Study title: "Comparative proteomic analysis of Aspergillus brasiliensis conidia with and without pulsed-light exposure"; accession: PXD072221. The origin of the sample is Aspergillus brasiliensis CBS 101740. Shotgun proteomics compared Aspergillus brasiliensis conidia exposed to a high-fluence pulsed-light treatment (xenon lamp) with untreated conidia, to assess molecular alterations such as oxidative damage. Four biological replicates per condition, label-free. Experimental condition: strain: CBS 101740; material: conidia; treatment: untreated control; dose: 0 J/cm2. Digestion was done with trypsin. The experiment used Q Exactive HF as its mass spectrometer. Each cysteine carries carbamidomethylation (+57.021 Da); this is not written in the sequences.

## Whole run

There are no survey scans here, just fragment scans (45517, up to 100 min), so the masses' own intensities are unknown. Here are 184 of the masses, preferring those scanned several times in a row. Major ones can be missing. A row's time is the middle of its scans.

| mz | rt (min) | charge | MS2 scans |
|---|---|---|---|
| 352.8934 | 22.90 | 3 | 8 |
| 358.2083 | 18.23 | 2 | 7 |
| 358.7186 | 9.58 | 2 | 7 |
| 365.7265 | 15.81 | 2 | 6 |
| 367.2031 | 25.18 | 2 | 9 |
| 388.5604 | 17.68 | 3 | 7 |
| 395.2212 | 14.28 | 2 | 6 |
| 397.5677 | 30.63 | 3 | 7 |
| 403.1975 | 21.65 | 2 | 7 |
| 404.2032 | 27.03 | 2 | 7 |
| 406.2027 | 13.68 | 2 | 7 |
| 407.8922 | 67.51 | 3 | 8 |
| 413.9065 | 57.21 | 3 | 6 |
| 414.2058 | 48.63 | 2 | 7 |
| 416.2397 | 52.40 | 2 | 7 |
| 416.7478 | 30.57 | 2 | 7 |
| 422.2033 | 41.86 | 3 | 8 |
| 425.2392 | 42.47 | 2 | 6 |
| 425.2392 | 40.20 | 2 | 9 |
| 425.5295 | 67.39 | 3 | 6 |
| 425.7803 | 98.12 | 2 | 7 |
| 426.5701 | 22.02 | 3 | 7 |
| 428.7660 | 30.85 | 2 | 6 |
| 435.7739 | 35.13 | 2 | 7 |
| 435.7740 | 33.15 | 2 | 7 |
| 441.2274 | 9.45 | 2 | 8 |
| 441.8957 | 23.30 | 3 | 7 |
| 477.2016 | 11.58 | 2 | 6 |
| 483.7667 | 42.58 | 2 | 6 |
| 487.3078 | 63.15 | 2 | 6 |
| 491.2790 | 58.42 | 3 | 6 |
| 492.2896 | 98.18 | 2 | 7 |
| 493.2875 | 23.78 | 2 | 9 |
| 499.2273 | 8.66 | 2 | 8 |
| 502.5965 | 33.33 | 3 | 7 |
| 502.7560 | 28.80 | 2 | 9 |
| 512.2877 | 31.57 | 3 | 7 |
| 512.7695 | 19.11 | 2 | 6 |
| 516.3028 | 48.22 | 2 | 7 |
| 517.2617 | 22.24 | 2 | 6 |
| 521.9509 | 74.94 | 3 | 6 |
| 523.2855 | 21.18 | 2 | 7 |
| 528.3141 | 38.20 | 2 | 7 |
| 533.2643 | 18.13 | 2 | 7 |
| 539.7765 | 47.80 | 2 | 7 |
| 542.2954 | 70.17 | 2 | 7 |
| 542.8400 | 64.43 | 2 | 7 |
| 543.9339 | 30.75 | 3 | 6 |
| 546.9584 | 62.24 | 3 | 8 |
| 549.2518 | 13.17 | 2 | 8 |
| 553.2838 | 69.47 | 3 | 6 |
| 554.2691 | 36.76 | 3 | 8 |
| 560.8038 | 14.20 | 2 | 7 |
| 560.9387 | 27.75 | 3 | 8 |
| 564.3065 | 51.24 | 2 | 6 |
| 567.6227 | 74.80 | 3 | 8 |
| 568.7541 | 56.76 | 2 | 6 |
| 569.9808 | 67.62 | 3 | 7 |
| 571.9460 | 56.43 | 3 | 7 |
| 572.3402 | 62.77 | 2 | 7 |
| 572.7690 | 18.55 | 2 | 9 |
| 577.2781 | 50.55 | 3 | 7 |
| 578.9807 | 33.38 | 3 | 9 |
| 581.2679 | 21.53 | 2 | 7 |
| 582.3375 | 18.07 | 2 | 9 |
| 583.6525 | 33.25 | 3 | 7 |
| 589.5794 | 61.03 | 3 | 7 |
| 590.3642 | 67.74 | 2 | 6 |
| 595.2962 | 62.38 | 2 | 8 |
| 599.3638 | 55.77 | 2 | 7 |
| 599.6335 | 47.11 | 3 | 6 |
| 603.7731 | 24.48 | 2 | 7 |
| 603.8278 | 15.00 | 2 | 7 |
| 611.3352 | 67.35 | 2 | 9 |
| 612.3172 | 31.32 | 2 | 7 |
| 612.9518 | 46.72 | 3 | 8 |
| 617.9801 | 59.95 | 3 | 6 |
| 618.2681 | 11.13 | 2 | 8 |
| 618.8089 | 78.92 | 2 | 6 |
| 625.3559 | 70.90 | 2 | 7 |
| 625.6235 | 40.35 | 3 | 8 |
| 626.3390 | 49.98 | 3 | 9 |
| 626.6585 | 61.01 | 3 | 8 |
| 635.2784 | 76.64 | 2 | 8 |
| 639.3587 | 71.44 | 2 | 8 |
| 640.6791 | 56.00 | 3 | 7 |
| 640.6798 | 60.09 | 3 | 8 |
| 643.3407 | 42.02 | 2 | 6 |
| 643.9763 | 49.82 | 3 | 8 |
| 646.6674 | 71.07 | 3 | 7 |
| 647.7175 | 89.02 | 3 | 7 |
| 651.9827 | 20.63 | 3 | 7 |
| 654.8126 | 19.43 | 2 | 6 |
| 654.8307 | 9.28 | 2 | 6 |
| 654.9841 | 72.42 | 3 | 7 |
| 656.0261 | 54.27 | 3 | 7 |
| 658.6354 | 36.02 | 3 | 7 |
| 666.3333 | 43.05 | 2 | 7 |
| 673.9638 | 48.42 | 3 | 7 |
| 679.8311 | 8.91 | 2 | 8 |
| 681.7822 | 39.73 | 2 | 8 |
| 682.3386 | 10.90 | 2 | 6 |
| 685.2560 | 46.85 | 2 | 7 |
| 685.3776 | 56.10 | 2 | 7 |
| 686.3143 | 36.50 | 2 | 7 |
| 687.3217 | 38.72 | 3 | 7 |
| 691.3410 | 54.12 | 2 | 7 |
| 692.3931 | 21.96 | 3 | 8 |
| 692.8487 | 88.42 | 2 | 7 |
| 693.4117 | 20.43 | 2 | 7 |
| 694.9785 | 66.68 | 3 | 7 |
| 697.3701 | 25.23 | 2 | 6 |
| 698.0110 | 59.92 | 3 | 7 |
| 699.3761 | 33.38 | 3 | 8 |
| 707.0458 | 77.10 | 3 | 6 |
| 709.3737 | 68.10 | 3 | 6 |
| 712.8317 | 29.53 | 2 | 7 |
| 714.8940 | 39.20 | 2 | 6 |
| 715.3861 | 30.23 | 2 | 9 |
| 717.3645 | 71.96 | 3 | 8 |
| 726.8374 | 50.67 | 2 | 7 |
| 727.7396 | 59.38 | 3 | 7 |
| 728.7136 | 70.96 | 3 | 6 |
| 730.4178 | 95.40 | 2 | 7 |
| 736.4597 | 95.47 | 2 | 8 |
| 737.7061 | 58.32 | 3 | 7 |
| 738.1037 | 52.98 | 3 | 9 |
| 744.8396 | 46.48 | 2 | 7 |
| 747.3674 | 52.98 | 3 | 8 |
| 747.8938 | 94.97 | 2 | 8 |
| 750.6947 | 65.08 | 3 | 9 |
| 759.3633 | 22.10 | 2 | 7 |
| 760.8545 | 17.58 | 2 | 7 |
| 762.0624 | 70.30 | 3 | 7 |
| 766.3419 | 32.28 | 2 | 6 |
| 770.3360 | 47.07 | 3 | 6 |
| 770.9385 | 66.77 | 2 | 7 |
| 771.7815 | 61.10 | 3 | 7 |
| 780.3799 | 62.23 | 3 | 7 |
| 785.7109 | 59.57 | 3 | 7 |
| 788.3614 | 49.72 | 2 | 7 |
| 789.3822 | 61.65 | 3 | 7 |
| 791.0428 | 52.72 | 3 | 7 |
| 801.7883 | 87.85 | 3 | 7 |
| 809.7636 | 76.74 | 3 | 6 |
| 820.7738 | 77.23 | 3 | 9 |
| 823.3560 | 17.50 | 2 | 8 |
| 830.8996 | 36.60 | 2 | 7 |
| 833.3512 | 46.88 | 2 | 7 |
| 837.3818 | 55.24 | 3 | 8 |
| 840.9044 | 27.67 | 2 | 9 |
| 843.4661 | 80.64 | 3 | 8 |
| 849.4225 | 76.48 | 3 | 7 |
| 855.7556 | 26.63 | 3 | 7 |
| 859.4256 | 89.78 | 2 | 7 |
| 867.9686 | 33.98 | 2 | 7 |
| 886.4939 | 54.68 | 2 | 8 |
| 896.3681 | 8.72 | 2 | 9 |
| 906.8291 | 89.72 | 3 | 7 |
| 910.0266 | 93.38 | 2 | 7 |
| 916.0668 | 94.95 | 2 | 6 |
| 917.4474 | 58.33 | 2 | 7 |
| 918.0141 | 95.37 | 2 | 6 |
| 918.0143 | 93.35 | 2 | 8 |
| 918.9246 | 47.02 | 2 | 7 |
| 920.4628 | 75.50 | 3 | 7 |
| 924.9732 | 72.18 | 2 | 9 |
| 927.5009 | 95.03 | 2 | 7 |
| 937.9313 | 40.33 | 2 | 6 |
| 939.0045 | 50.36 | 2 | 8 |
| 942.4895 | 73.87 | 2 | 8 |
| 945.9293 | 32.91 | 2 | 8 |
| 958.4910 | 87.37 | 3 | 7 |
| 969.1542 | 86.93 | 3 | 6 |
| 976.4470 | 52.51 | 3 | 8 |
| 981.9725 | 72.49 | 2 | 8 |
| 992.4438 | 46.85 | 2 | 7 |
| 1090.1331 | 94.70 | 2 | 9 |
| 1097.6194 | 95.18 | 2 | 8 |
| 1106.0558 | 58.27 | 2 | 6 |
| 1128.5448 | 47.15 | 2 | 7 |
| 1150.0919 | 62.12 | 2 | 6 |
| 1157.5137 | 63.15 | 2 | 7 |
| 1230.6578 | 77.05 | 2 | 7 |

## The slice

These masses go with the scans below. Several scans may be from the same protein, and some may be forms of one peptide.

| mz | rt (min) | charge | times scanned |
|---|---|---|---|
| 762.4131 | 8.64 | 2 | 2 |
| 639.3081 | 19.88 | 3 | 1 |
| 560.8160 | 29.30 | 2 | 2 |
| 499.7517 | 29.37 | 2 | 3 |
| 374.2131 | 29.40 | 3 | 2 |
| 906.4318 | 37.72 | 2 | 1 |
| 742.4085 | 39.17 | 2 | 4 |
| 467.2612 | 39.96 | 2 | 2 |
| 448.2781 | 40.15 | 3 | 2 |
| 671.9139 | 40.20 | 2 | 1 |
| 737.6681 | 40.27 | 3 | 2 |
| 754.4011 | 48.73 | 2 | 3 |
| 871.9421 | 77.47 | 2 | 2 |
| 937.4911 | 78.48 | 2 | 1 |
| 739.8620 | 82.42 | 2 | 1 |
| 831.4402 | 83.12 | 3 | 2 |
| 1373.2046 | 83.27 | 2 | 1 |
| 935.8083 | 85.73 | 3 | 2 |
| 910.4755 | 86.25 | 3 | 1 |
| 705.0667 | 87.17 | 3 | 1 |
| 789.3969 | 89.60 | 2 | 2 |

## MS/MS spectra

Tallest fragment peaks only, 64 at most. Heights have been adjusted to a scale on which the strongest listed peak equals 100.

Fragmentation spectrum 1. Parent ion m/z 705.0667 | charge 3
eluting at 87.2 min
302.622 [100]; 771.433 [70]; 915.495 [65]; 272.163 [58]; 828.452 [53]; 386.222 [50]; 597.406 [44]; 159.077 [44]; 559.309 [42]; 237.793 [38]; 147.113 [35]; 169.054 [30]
Annotated peaks: 771.433: y8 | 915.495: y10 | 272.163: b3 | 828.452: y9 | 386.222: y8^2 | 159.077: b2 | 559.309: b6 | 147.113: y1
Top candidate: SALSSLITGILAASGPGTAGLQK
Estimated confidence: strong

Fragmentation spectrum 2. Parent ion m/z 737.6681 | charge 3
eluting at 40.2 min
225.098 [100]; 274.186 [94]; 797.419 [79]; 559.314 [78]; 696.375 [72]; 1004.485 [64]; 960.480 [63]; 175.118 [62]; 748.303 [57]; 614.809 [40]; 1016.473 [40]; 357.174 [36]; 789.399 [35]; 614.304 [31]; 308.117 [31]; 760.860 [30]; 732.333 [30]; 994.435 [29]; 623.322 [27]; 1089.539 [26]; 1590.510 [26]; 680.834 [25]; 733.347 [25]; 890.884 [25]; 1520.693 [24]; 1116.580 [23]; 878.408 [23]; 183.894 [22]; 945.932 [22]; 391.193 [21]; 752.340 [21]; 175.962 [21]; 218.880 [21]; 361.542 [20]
Annotated peaks: 225.098: b2 | 274.186: y2 | 797.419: y7 | 559.314: y5 | 696.375: y6 | 960.480: y8 | 175.118: y1 | 748.303: b7 | 760.860: y13^2 | 732.333: y12^2 | 1089.539: y9 | 1520.693: y13 | 752.340: y13-NH3^2
Top candidate: HSMTSFGPYNEYTHGVEVR
Estimated confidence: very strong

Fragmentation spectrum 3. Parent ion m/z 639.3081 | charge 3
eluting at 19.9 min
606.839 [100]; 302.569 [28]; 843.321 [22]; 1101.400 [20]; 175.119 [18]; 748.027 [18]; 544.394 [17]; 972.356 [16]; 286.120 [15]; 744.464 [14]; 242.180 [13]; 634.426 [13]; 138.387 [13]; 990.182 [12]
Annotated peaks: 843.321: b7 | 1101.400: b9 | 175.119: y1 | 544.394: y4 | 972.356: b8 | 744.464: y6
Top candidate: [Acetyl]-ADEHYNAEEAAEIKKR
Estimated confidence: strong

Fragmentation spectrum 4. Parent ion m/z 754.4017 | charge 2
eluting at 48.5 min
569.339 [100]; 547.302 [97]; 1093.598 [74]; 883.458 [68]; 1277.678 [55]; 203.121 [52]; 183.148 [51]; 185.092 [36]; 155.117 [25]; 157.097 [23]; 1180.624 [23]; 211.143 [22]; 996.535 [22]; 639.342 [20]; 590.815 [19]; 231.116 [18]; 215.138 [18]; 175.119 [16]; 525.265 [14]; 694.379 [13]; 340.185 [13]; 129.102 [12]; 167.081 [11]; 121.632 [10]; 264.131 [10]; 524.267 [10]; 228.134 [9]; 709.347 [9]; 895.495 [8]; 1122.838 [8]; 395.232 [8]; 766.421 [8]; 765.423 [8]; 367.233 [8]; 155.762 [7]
Annotated peaks: 569.339: y5 | 547.302: y10^2 | 1093.598: y10 | 883.458: y8 | 1277.678: y12 | 203.121: a2 | 183.148: int. PI-CO | 185.092: int. PS | 157.097: int. PS-CO | 1180.624: y11 | 211.143: int. PI | 996.535: y9 | 639.342: y12^2 | 590.815: y11^2 | 231.116: b2 | 175.119: y1 | 525.265: int. PIEGQ | 340.185: int. PIE | 167.081: int. PS-H2O | 524.267: int. PSPIE
Top candidate: VMPSPIEGQPPSLR
Estimated confidence: very strong

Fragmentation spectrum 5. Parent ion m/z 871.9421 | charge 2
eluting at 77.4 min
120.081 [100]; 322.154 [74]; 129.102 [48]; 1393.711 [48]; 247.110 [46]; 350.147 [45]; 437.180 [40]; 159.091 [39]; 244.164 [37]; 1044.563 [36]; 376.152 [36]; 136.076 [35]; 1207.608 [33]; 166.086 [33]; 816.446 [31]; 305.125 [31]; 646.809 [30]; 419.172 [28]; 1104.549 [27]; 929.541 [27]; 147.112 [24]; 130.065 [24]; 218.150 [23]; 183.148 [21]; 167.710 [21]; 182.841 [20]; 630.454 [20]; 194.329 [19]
Annotated peaks: 322.154: a2 | 129.102: y1-H2O | 1393.711: y14 | 350.147: b2 | 437.180: b3 | 159.091: Imm-W | 1044.563: y11 | 136.076: Imm-Y | 1207.608: y12 | 816.446: y9 | 419.172: b3-H2O | 929.541: y10 | 147.112: y1 | 218.150: y2
Top candidate: WYSVYDLGNSAVGLAK
Estimated confidence: very strong

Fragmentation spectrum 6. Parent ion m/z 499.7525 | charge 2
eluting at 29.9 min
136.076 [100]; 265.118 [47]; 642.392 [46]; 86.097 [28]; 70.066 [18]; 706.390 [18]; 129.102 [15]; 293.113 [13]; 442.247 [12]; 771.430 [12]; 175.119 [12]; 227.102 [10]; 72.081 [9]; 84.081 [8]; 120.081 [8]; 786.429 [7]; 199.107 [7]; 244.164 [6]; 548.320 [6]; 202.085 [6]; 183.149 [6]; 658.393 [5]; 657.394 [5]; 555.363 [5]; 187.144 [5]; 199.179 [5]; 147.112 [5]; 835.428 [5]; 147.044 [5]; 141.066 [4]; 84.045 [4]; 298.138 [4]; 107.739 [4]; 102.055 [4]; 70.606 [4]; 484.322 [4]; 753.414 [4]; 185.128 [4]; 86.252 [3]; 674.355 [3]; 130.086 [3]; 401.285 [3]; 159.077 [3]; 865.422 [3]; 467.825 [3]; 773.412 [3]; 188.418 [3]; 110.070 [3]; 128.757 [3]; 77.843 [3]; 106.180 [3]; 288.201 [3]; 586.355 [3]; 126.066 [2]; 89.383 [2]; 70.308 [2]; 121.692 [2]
Annotated peaks: 136.076: Imm-Y | 265.118: a2 | 642.392: y6-CH4SO | 86.097: Imm-L/I | 706.390: y6 | 293.113: b2 | 771.430: y7-CH4SO | 175.119: y1 | 548.320: y4 | 555.363: y5-CH4SO | 835.428: y7 | 141.066: int. SA-H2O | 84.045: Imm-E-H2O | 102.055: Imm-E | 484.322: y4-CH4SO | 401.285: y3 | 159.077: int. SA | 288.201: y2
Top candidate: YESAM[Oxidation]LLR
Estimated confidence: very strong

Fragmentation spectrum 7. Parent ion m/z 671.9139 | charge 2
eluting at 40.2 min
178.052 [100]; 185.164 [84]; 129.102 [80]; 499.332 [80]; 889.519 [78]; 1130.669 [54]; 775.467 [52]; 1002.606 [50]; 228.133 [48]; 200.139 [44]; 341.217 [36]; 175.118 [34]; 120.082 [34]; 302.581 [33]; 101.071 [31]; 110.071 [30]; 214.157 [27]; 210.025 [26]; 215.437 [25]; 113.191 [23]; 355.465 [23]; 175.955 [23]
Annotated peaks: 185.164: a2 | 129.102: y1-H2O | 499.332: y4 | 889.519: y7 | 1130.669: y9 | 1002.606: y8 | 228.133: int. VQ | 200.139: int. VQ-CO | 341.217: b3 | 101.071: Imm-Q
Top candidate: IVQLNYIPVRK
Estimated confidence: very strong

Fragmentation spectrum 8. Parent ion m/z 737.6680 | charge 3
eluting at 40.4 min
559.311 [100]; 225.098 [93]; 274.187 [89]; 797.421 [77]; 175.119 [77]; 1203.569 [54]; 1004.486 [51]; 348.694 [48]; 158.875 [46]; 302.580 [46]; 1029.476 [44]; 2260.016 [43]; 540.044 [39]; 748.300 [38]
Same precursor as scan 2 and at about the same time. Shared peaks include scan 2's b2, b7, y1, y2, y5 and y7.
Annotated peaks: 559.311: y5 | 225.098: b2 | 274.187: y2 | 797.421: y7 | 175.119: y1 | 1203.569: y10 | 348.694: y6^2 | 748.300: b7
Top candidate: HSMTSFGPYNEYTHGVEVR
Estimated confidence: strong

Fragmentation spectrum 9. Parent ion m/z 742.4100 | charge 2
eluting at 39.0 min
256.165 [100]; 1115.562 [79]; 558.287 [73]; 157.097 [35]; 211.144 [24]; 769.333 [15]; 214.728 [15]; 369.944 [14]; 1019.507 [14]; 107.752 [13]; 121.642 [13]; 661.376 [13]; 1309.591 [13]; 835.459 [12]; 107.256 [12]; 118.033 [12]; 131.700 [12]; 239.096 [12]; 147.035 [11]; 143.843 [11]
Annotated peaks: 256.165: b3 | 1115.562: y11 | 558.287: y11^2 | 157.097: b2 | 211.144: int. LP
Top candidate: GVVLPGGQDSQVVTK
Estimated confidence: strong

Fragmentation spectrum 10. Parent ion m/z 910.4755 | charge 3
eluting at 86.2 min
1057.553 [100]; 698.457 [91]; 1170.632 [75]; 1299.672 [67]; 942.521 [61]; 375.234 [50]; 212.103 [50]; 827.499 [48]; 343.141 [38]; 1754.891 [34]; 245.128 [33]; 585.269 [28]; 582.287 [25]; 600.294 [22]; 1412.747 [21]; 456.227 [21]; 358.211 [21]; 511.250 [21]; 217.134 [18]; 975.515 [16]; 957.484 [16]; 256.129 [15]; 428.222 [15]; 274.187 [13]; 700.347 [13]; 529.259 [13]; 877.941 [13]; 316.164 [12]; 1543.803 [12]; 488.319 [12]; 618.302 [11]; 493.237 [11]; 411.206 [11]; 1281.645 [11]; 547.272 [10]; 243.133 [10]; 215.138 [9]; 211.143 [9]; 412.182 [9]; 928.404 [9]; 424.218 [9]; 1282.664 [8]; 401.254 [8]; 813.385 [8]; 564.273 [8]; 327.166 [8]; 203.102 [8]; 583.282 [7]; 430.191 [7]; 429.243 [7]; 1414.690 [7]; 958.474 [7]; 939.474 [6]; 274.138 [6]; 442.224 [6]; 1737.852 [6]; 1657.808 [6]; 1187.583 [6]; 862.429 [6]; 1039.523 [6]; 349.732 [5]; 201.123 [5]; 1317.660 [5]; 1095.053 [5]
Annotated peaks: 1057.553: y9 | 698.457: y6 | 1170.632: y10 | 1299.672: y11 | 942.521: y8 | 375.234: y3 | 212.103: int. PN | 827.499: y7 | 343.141: int. PNM | 1754.891: y15 | 245.128: int. PF | 585.269: int. PNMLE | 600.294: b7-H2O | 1412.747: y12 | 456.227: int. IPNM | 358.211: y3-NH3 | 217.134: int. PF-CO | 975.515: b10 | 256.129: b3-H2O | 274.187: y2 | 700.347: int. PFIPNM | 529.259: b6-H2O | 877.941: y15^2 | 316.164: int. APF | 1543.803: y13 | 488.319: y4 | 618.302: b7 | 547.272: b6 | 243.133: int. LE | 215.138: int. IT | 211.143: int. IP | 1282.664: y11-NH3 | 203.102: b2 | 430.191: b5-H2O | 274.138: b3 | 1737.852: y15-NH3 | 862.429: b9 | 349.732: y6^2 | 201.123: int. TV | 1317.660: b13
Top candidate: TTASSVAPFIPNMLEIDDEPLITVR
Estimated confidence: very strong

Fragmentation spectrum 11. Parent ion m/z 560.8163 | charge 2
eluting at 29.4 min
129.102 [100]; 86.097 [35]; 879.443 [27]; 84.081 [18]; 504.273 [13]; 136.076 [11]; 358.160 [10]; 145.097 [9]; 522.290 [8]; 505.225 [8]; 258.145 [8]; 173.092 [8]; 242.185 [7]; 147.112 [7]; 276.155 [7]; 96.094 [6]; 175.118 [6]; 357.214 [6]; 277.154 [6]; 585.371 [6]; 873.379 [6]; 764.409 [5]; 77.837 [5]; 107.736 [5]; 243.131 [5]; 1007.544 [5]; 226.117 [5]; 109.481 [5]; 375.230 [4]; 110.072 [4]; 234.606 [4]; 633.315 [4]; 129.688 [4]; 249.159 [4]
Annotated peaks: 129.102: y1-H2O | 86.097: Imm-L/I | 879.443: y7 | 84.081: Imm-K-NH3 | 504.273: y8^2 | 358.160: int. DIE | 522.290: y4 | 505.225: int. DIEF | 258.145: y2-H2O | 242.185: b2 | 147.112: y1 | 276.155: y2 | 357.214: b3 | 764.409: y6 | 1007.544: y8 | 375.230: y3 | 633.315: y5-H2O
Top candidate: IKDIEFVEK
Estimated confidence: very strong

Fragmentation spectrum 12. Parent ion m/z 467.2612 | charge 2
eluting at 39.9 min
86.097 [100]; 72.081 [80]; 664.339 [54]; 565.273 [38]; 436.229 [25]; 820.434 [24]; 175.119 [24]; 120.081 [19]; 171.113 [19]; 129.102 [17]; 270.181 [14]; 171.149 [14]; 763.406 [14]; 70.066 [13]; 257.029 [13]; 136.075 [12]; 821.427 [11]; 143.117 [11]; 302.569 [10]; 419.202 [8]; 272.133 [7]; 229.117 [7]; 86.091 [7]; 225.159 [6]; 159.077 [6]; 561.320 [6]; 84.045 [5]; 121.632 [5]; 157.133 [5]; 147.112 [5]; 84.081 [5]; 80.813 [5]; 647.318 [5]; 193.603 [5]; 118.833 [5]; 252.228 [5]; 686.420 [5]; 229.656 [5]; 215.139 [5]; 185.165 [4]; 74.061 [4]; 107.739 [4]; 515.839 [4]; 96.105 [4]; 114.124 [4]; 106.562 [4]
Annotated peaks: 86.097: Imm-L/I | 72.081: Imm-V | 664.339: y5 | 565.273: y4 | 436.229: y3 | 820.434: y7 | 175.119: y1 | 120.081: Imm-F | 171.113: b2 | 270.181: b3 | 763.406: y6 | 143.117: a2 | 419.202: y3-NH3 | 272.133: y2-NH3 | 229.117: int. VE | 84.045: Imm-E-H2O | 647.318: y5-NH3
Top candidate: LGVVEFNR
Estimated confidence: very strong

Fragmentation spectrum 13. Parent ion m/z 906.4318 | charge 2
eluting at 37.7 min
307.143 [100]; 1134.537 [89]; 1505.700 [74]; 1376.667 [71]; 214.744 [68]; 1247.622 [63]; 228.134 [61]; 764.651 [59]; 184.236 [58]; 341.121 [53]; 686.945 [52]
Annotated peaks: 307.143: y2 | 1134.537: b10 | 1505.700: b13 | 1376.667: b12 | 1247.622: b11
Top candidate: LTRFESEEAALEECK
Estimated confidence: strong

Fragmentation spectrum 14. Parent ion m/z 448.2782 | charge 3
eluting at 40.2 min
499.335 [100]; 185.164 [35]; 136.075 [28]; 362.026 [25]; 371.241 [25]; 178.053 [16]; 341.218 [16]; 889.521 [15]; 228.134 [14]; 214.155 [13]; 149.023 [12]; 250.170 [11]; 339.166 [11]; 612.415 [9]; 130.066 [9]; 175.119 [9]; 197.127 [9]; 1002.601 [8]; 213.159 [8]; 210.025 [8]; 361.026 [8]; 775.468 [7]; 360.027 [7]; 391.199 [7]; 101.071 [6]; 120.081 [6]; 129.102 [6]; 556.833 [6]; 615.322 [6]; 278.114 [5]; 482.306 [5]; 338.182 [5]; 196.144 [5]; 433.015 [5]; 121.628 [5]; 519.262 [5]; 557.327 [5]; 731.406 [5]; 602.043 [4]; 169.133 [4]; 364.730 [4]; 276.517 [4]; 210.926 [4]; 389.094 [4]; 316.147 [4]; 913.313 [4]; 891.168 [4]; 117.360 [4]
Same neutral mass as scan 7, in a different charge state and at about the same time. The peaks in common include that scan's b3, y4, y7 and y8.
Annotated peaks: 499.335: y4 | 185.164: a2 | 136.075: Imm-Y | 341.218: b3 | 889.521: y7 | 228.134: int. VQ | 250.170: y4^2 | 612.415: y5 | 197.127: int. PV | 1002.601: y8 | 213.159: b2 | 775.468: y6 | 391.199: int. LNY | 101.071: Imm-Q | 129.102: y1-H2O | 278.114: int. NY | 482.306: y4-NH3 | 557.327: y9-NH3^2 | 731.406: b6 | 169.133: int. PV-CO
Top candidate: IVQLNYIPVRK
Estimated confidence: very strong

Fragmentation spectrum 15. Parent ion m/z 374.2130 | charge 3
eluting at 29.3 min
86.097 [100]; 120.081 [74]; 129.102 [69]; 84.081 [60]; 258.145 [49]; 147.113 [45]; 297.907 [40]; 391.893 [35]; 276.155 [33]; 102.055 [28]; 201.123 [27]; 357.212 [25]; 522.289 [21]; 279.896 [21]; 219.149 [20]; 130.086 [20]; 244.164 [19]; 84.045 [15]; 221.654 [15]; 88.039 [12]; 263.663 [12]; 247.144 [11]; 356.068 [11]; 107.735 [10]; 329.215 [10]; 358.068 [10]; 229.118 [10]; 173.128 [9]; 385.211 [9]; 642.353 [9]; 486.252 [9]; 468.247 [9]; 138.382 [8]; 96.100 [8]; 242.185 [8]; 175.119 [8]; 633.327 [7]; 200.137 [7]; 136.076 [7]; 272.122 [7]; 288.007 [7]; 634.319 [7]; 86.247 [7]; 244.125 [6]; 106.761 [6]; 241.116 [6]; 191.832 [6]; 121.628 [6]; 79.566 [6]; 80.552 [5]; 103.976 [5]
The same neutral mass as scan 11, at another charge and at about the same time. The peaks in common include that scan's b2, b3, y1, y2 and y4.
Annotated peaks: 86.097: Imm-L/I | 120.081: Imm-F | 129.102: y1-H2O | 84.081: Imm-K-NH3 | 258.145: y2-H2O | 147.113: y1 | 276.155: y2 | 102.055: Imm-E | 201.123: int. DI-CO | 357.212: b3 | 522.289: y4 | 219.149: int. FV-CO | 130.086: y1-NH3 | 84.045: Imm-E-H2O | 88.039: Imm-D | 247.144: int. FV | 329.215: a3 | 229.118: int. DI | 486.252: int. KDIE | 242.185: b2 | 633.327: y5-H2O
Top candidate: IKDIEFVEK
Estimated confidence: very strong

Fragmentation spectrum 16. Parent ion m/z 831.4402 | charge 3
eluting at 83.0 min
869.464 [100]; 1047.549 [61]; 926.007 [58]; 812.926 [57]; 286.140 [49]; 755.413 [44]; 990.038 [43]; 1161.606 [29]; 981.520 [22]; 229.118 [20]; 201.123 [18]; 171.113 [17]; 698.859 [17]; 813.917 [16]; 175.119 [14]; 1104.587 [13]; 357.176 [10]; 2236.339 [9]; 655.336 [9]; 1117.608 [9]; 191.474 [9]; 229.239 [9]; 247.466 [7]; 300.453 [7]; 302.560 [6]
Annotated peaks: 869.464: y15^2 | 1047.549: y18^2 | 926.007: y16^2 | 812.926: y14^2 | 286.140: b3 | 755.413: y13^2 | 990.038: y17^2 | 1161.606: y20^2 | 981.520: y17-NH3^2 | 229.118: int. ID | 201.123: int. LS | 171.113: b2 | 175.119: y1 | 357.176: int. LDQ
Top candidate: GIDLDQLLDLSSEQLRDVVHAR
Estimated confidence: strong

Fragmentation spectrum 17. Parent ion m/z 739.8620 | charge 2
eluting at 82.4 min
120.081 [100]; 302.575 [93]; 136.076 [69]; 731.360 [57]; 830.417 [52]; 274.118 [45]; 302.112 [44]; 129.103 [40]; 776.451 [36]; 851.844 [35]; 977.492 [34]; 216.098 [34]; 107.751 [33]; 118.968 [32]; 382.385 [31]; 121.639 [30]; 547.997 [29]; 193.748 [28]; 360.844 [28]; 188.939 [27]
Annotated peaks: 120.081: Imm-F | 731.360: y7 | 830.417: y8 | 274.118: a2 | 302.112: b2 | 977.492: y9
Top candidate: DWVTFVGGQWAGR
Estimated confidence: strong

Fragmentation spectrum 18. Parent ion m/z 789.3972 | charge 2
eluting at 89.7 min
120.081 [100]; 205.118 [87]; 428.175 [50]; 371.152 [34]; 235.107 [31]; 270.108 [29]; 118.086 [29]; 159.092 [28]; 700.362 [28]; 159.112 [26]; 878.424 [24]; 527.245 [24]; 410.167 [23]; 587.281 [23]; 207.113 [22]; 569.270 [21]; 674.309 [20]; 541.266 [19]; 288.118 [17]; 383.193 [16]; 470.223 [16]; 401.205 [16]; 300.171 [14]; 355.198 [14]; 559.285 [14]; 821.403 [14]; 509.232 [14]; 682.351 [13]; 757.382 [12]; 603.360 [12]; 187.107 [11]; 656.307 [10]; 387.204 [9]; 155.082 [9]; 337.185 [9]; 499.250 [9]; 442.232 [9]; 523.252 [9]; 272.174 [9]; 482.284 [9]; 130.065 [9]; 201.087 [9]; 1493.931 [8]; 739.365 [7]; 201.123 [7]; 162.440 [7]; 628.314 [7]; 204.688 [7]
Annotated peaks: 120.081: Imm-F | 205.118: y2 | 371.152: int. PTGD | 235.107: int. FS | 270.108: b3-H2O | 118.086: y1 | 159.092: Imm-W | 700.362: b6 | 878.424: y9 | 587.281: b5 | 207.113: int. FS-CO | 569.270: b5-H2O | 288.118: b3 | 383.193: b4-H2O | 470.223: int. PTGDV | 401.205: b4 | 300.171: int. LW | 559.285: a5 | 821.403: y8 | 682.351: b6-H2O | 757.382: b7 | 187.107: y2-H2O | 387.204: int. SLW | 155.082: int. GP | 272.174: int. LW-CO | 201.087: b2 | 201.123: int. SL
Top candidate: EASLWLGPTGDVFSV
Estimated confidence: very strong

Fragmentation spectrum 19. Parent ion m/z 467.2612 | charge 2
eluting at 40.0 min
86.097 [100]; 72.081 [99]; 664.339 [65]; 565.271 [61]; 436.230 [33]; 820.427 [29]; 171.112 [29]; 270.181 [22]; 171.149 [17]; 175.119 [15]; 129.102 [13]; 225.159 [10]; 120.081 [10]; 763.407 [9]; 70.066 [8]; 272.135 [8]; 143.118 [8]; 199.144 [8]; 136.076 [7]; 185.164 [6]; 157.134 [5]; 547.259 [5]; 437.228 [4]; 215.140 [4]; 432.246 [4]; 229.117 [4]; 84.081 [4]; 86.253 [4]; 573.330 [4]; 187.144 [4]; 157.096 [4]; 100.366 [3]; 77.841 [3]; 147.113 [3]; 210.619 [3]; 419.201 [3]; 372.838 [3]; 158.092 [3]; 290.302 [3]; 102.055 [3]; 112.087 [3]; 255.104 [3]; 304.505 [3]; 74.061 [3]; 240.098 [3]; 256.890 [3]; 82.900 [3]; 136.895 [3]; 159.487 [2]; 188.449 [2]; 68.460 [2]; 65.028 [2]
The same precursor as scan 12 and at about the same time. The peaks in common include scan 12's b2, b3, y1, y3, y4, y5, y6 and y7.
Annotated peaks: 86.097: Imm-L/I | 72.081: Imm-V | 664.339: y5 | 565.271: y4 | 436.230: y3 | 820.427: y7 | 171.112: b2 | 270.181: b3 | 171.149: int. VV-CO | 175.119: y1 | 129.102: int. GV-CO | 120.081: Imm-F | 763.407: y6 | 272.135: y2-NH3 | 143.118: a2 | 199.144: int. VV | 547.259: y4-H2O | 229.117: int. VE | 157.096: int. GV | 419.201: y3-NH3 | 158.092: y1-NH3 | 102.055: Imm-E | 112.087: Imm-R-NH3
Top candidate: LGVVEFNR
Estimated confidence: very strong

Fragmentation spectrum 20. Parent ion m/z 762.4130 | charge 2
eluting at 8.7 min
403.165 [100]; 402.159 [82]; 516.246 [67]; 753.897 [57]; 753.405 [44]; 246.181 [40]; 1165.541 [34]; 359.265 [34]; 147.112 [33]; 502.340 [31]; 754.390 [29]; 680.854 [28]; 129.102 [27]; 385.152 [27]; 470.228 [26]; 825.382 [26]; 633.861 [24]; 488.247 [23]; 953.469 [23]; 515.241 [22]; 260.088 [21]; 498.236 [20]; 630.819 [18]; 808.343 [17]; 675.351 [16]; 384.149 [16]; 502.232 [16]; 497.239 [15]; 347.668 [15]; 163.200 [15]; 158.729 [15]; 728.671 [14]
Annotated peaks: 753.897: precursor-NH3^2 | 753.405: precursor-H2O^2 | 246.181: y2 | 359.265: y3 | 147.112: y1 | 129.102: y1-H2O | 825.382: b7 | 633.861: y11^2 | 953.469: b8 | 630.819: b11-H2O^2
Top candidate: QEARPNEKPDLVK
Estimated confidence: very strong

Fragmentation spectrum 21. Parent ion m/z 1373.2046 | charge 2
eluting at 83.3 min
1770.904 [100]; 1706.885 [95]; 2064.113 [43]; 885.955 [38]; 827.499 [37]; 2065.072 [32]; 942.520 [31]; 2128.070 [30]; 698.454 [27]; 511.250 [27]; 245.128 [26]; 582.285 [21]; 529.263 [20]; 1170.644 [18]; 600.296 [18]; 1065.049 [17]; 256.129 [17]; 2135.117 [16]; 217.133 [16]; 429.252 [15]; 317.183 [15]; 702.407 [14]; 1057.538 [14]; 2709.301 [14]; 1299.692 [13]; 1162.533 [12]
Against scan 10, this peptide measures about 15.99 Da heavier. The peaks in common include that scan's y6, y7, y8, y9, y10 and y11. Moved by the same mass, divided by the ion's charge: scan 10's y15 to 1770.904, y15^2 to 885.955.
Annotated peaks: 1770.904: y15 | 2064.113: y18-CH4SO | 885.955: y15^2 | 827.499: y7 | 942.520: y8 | 2128.070: y18 | 698.454: y6 | 245.128: int. PF | 529.263: b6-H2O | 1170.644: y10 | 600.296: b7-H2O | 256.129: b3-H2O | 217.133: int. PF-CO | 429.252: int. APFI | 1057.538: y9 | 1299.692: y11
Top candidate: TTASSVAPFIPNM[Oxidation]LEIDDEPLITVR
Estimated confidence: strong

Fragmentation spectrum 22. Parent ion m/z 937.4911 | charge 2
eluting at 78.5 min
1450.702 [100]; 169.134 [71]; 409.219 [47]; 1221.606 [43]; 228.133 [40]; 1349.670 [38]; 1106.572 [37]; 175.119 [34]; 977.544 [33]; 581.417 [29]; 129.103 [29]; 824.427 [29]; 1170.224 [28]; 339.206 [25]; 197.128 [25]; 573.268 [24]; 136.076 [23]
Annotated peaks: 1450.702: y12 | 169.134: int. PV-CO | 409.219: y3 | 1221.606: y10 | 228.133: b2 | 1349.670: y11 | 1106.572: y9 | 175.119: y1 | 977.544: y8 | 197.128: int. PV
Top candidate: LNPVTQDEDLNLIFSR
Estimated confidence: very strong

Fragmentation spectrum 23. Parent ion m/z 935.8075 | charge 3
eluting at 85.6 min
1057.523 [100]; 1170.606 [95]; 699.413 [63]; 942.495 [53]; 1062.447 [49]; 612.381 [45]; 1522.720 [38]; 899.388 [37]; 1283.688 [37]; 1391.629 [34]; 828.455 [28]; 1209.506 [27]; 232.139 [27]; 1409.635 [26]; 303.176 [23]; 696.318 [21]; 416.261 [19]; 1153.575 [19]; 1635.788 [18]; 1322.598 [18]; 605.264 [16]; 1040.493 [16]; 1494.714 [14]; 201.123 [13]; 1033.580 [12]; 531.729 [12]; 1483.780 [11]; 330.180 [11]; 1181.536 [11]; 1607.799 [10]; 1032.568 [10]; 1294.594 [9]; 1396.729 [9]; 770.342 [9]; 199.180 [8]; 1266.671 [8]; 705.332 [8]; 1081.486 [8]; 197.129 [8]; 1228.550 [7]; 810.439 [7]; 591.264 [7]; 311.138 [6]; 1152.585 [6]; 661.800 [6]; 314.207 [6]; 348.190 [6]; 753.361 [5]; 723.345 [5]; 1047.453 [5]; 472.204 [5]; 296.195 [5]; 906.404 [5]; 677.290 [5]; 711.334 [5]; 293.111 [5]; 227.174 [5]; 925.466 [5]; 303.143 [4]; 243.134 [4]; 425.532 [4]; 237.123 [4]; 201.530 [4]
Annotated peaks: 1057.523: y10 | 1170.606: y11 | 699.413: y7 | 942.495: y9 | 1062.447: b8 | 612.381: y6 | 1522.720: b12 | 899.388: b7 | 1283.688: y12 | 1391.629: b11-H2O | 828.455: y8 | 1209.506: b9 | 232.139: y2 | 1409.635: b11 | 303.176: y3 | 696.318: b11-H2O^2 | 416.261: y4 | 1153.575: y11-NH3 | 1635.788: b13 | 1322.598: b10 | 605.264: b9^2 | 1040.493: y10-NH3 | 1494.714: a12 | 201.123: int. LS | 531.729: b8^2 | 330.180: int. FLS-H2O | 1607.799: a13 | 770.342: b6 | 199.180: int. LI-CO | 1266.671: y12-NH3 | 197.129: int. PV | 810.439: y8-H2O | 311.138: int. YF | 1152.585: y11-H2O | 661.800: b10^2 | 314.207: int. LSL | 348.190: int. FLS | 472.204: int. LDNE | 296.195: int. LSL-H2O | 293.111: int. YE | 227.174: int. LI | 925.466: y9-NH3 | 303.143: b2-NH3
Top candidate: YRGETYEYFLSLILDNESPVLAGR
Estimated confidence: very strong

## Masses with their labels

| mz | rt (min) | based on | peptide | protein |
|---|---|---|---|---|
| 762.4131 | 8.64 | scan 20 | QEARPNEKPDLVK | 40S ribosomal protein S15 (A0A1L9UJL8) |
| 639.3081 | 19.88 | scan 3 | [Acetyl]-ADEHYNAEEAAEIKKR | 40S ribosomal protein S15 (A0A1L9UJL8) |
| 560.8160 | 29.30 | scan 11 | IKDIEFVEK | Obg-like ATPase 1 (A0A1L9UQP3) |
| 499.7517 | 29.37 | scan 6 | YESAM[Oxidation]LLR | Acetoacetate decarboxylase (A0A1L9U340) |
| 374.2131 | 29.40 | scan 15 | IKDIEFVEK | Obg-like ATPase 1 (A0A1L9UQP3) |
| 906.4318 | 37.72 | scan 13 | LTRFESEEAALEECK | Obg-like ATPase 1 (A0A1L9UQP3) |
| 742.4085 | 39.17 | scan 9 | GVVLPGGQDSQVVTK | Uncharacterized protein (A0A1L9UED0) |
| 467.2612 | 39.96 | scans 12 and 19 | LGVVEFNR | Acetoacetate decarboxylase (A0A1L9U340) |
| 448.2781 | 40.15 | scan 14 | IVQLNYIPVRK | Acetoacetate decarboxylase (A0A1L9U340) |
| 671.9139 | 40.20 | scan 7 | IVQLNYIPVRK | Acetoacetate decarboxylase (A0A1L9U340) |
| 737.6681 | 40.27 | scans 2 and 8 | HSMTSFGPYNEYTHGVEVR | Acetoacetate decarboxylase (A0A1L9U340) |
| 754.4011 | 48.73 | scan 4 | VMPSPIEGQPPSLR | Acetoacetate decarboxylase (A0A1L9U340) |
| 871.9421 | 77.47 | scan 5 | WYSVYDLGNSAVGLAK | saccharopepsin (A0A1L9UWL2) |
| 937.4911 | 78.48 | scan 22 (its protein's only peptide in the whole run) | LNPVTQDEDLNLIFSR | Peptidyl-prolyl cis-trans isomerase (A0A1L9U4K5) (rests on one peptide) |
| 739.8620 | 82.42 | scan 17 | DWVTFVGGQWAGR | Uncharacterized protein (A0A1L9UED0) |
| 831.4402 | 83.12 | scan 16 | GIDLDQLLDLSSEQLRDVVHAR | 40S ribosomal protein S15 (A0A1L9UJL8) |
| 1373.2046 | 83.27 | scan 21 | TTASSVAPFIPNM[Oxidation]LEIDDEPLITVR | Acetoacetate decarboxylase (A0A1L9U340) |
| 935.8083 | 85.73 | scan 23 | YRGETYEYFLSLILDNESPVLAGR | Acetoacetate decarboxylase (A0A1L9U340) |
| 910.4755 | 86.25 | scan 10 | TTASSVAPFIPNMLEIDDEPLITVR | Acetoacetate decarboxylase (A0A1L9U340) |
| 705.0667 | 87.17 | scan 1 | SALSSLITGILAASGPGTAGLQK | Nucleoporin Nup120/160-domain-containing protein (A0A1L9UQN2) |
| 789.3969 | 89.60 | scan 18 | EASLWLGPTGDVFSV | Acetoacetate decarboxylase (A0A1L9U340) |

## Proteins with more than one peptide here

- Scans 2, 4, 6, 7, 8, 10, 12, 14, 18, 19, 21 and 23: 8 peptides of Acetoacetate decarboxylase (ASPBRDRAFT_666359, A0A1L9U340). These scans cover residues 39-63, 67-109, 118-125, 148-158, 177-190 and 231-253 of its 253 residues.
- Scans 3, 16 and 20: 3 peptides of 40S ribosomal protein S15 (ASPBRDRAFT_55120, A0A1L9UJL8). These scans cover residues 2-17, 27-48 and 73-85 of its 153 residues.
- Scans 9 and 17: 2 peptides of Uncharacterized protein (ASPBRDRAFT_31896, A0A1L9UED0). These scans cover residues 298-310 and 314-328 of its 424 residues.
- Scans 11, 13 and 15: 2 peptides of Obg-like ATPase 1 (ASPBRDRAFT_122179, A0A1L9UQP3). These scans cover residues 153-161 and 272-286 of its 579 residues.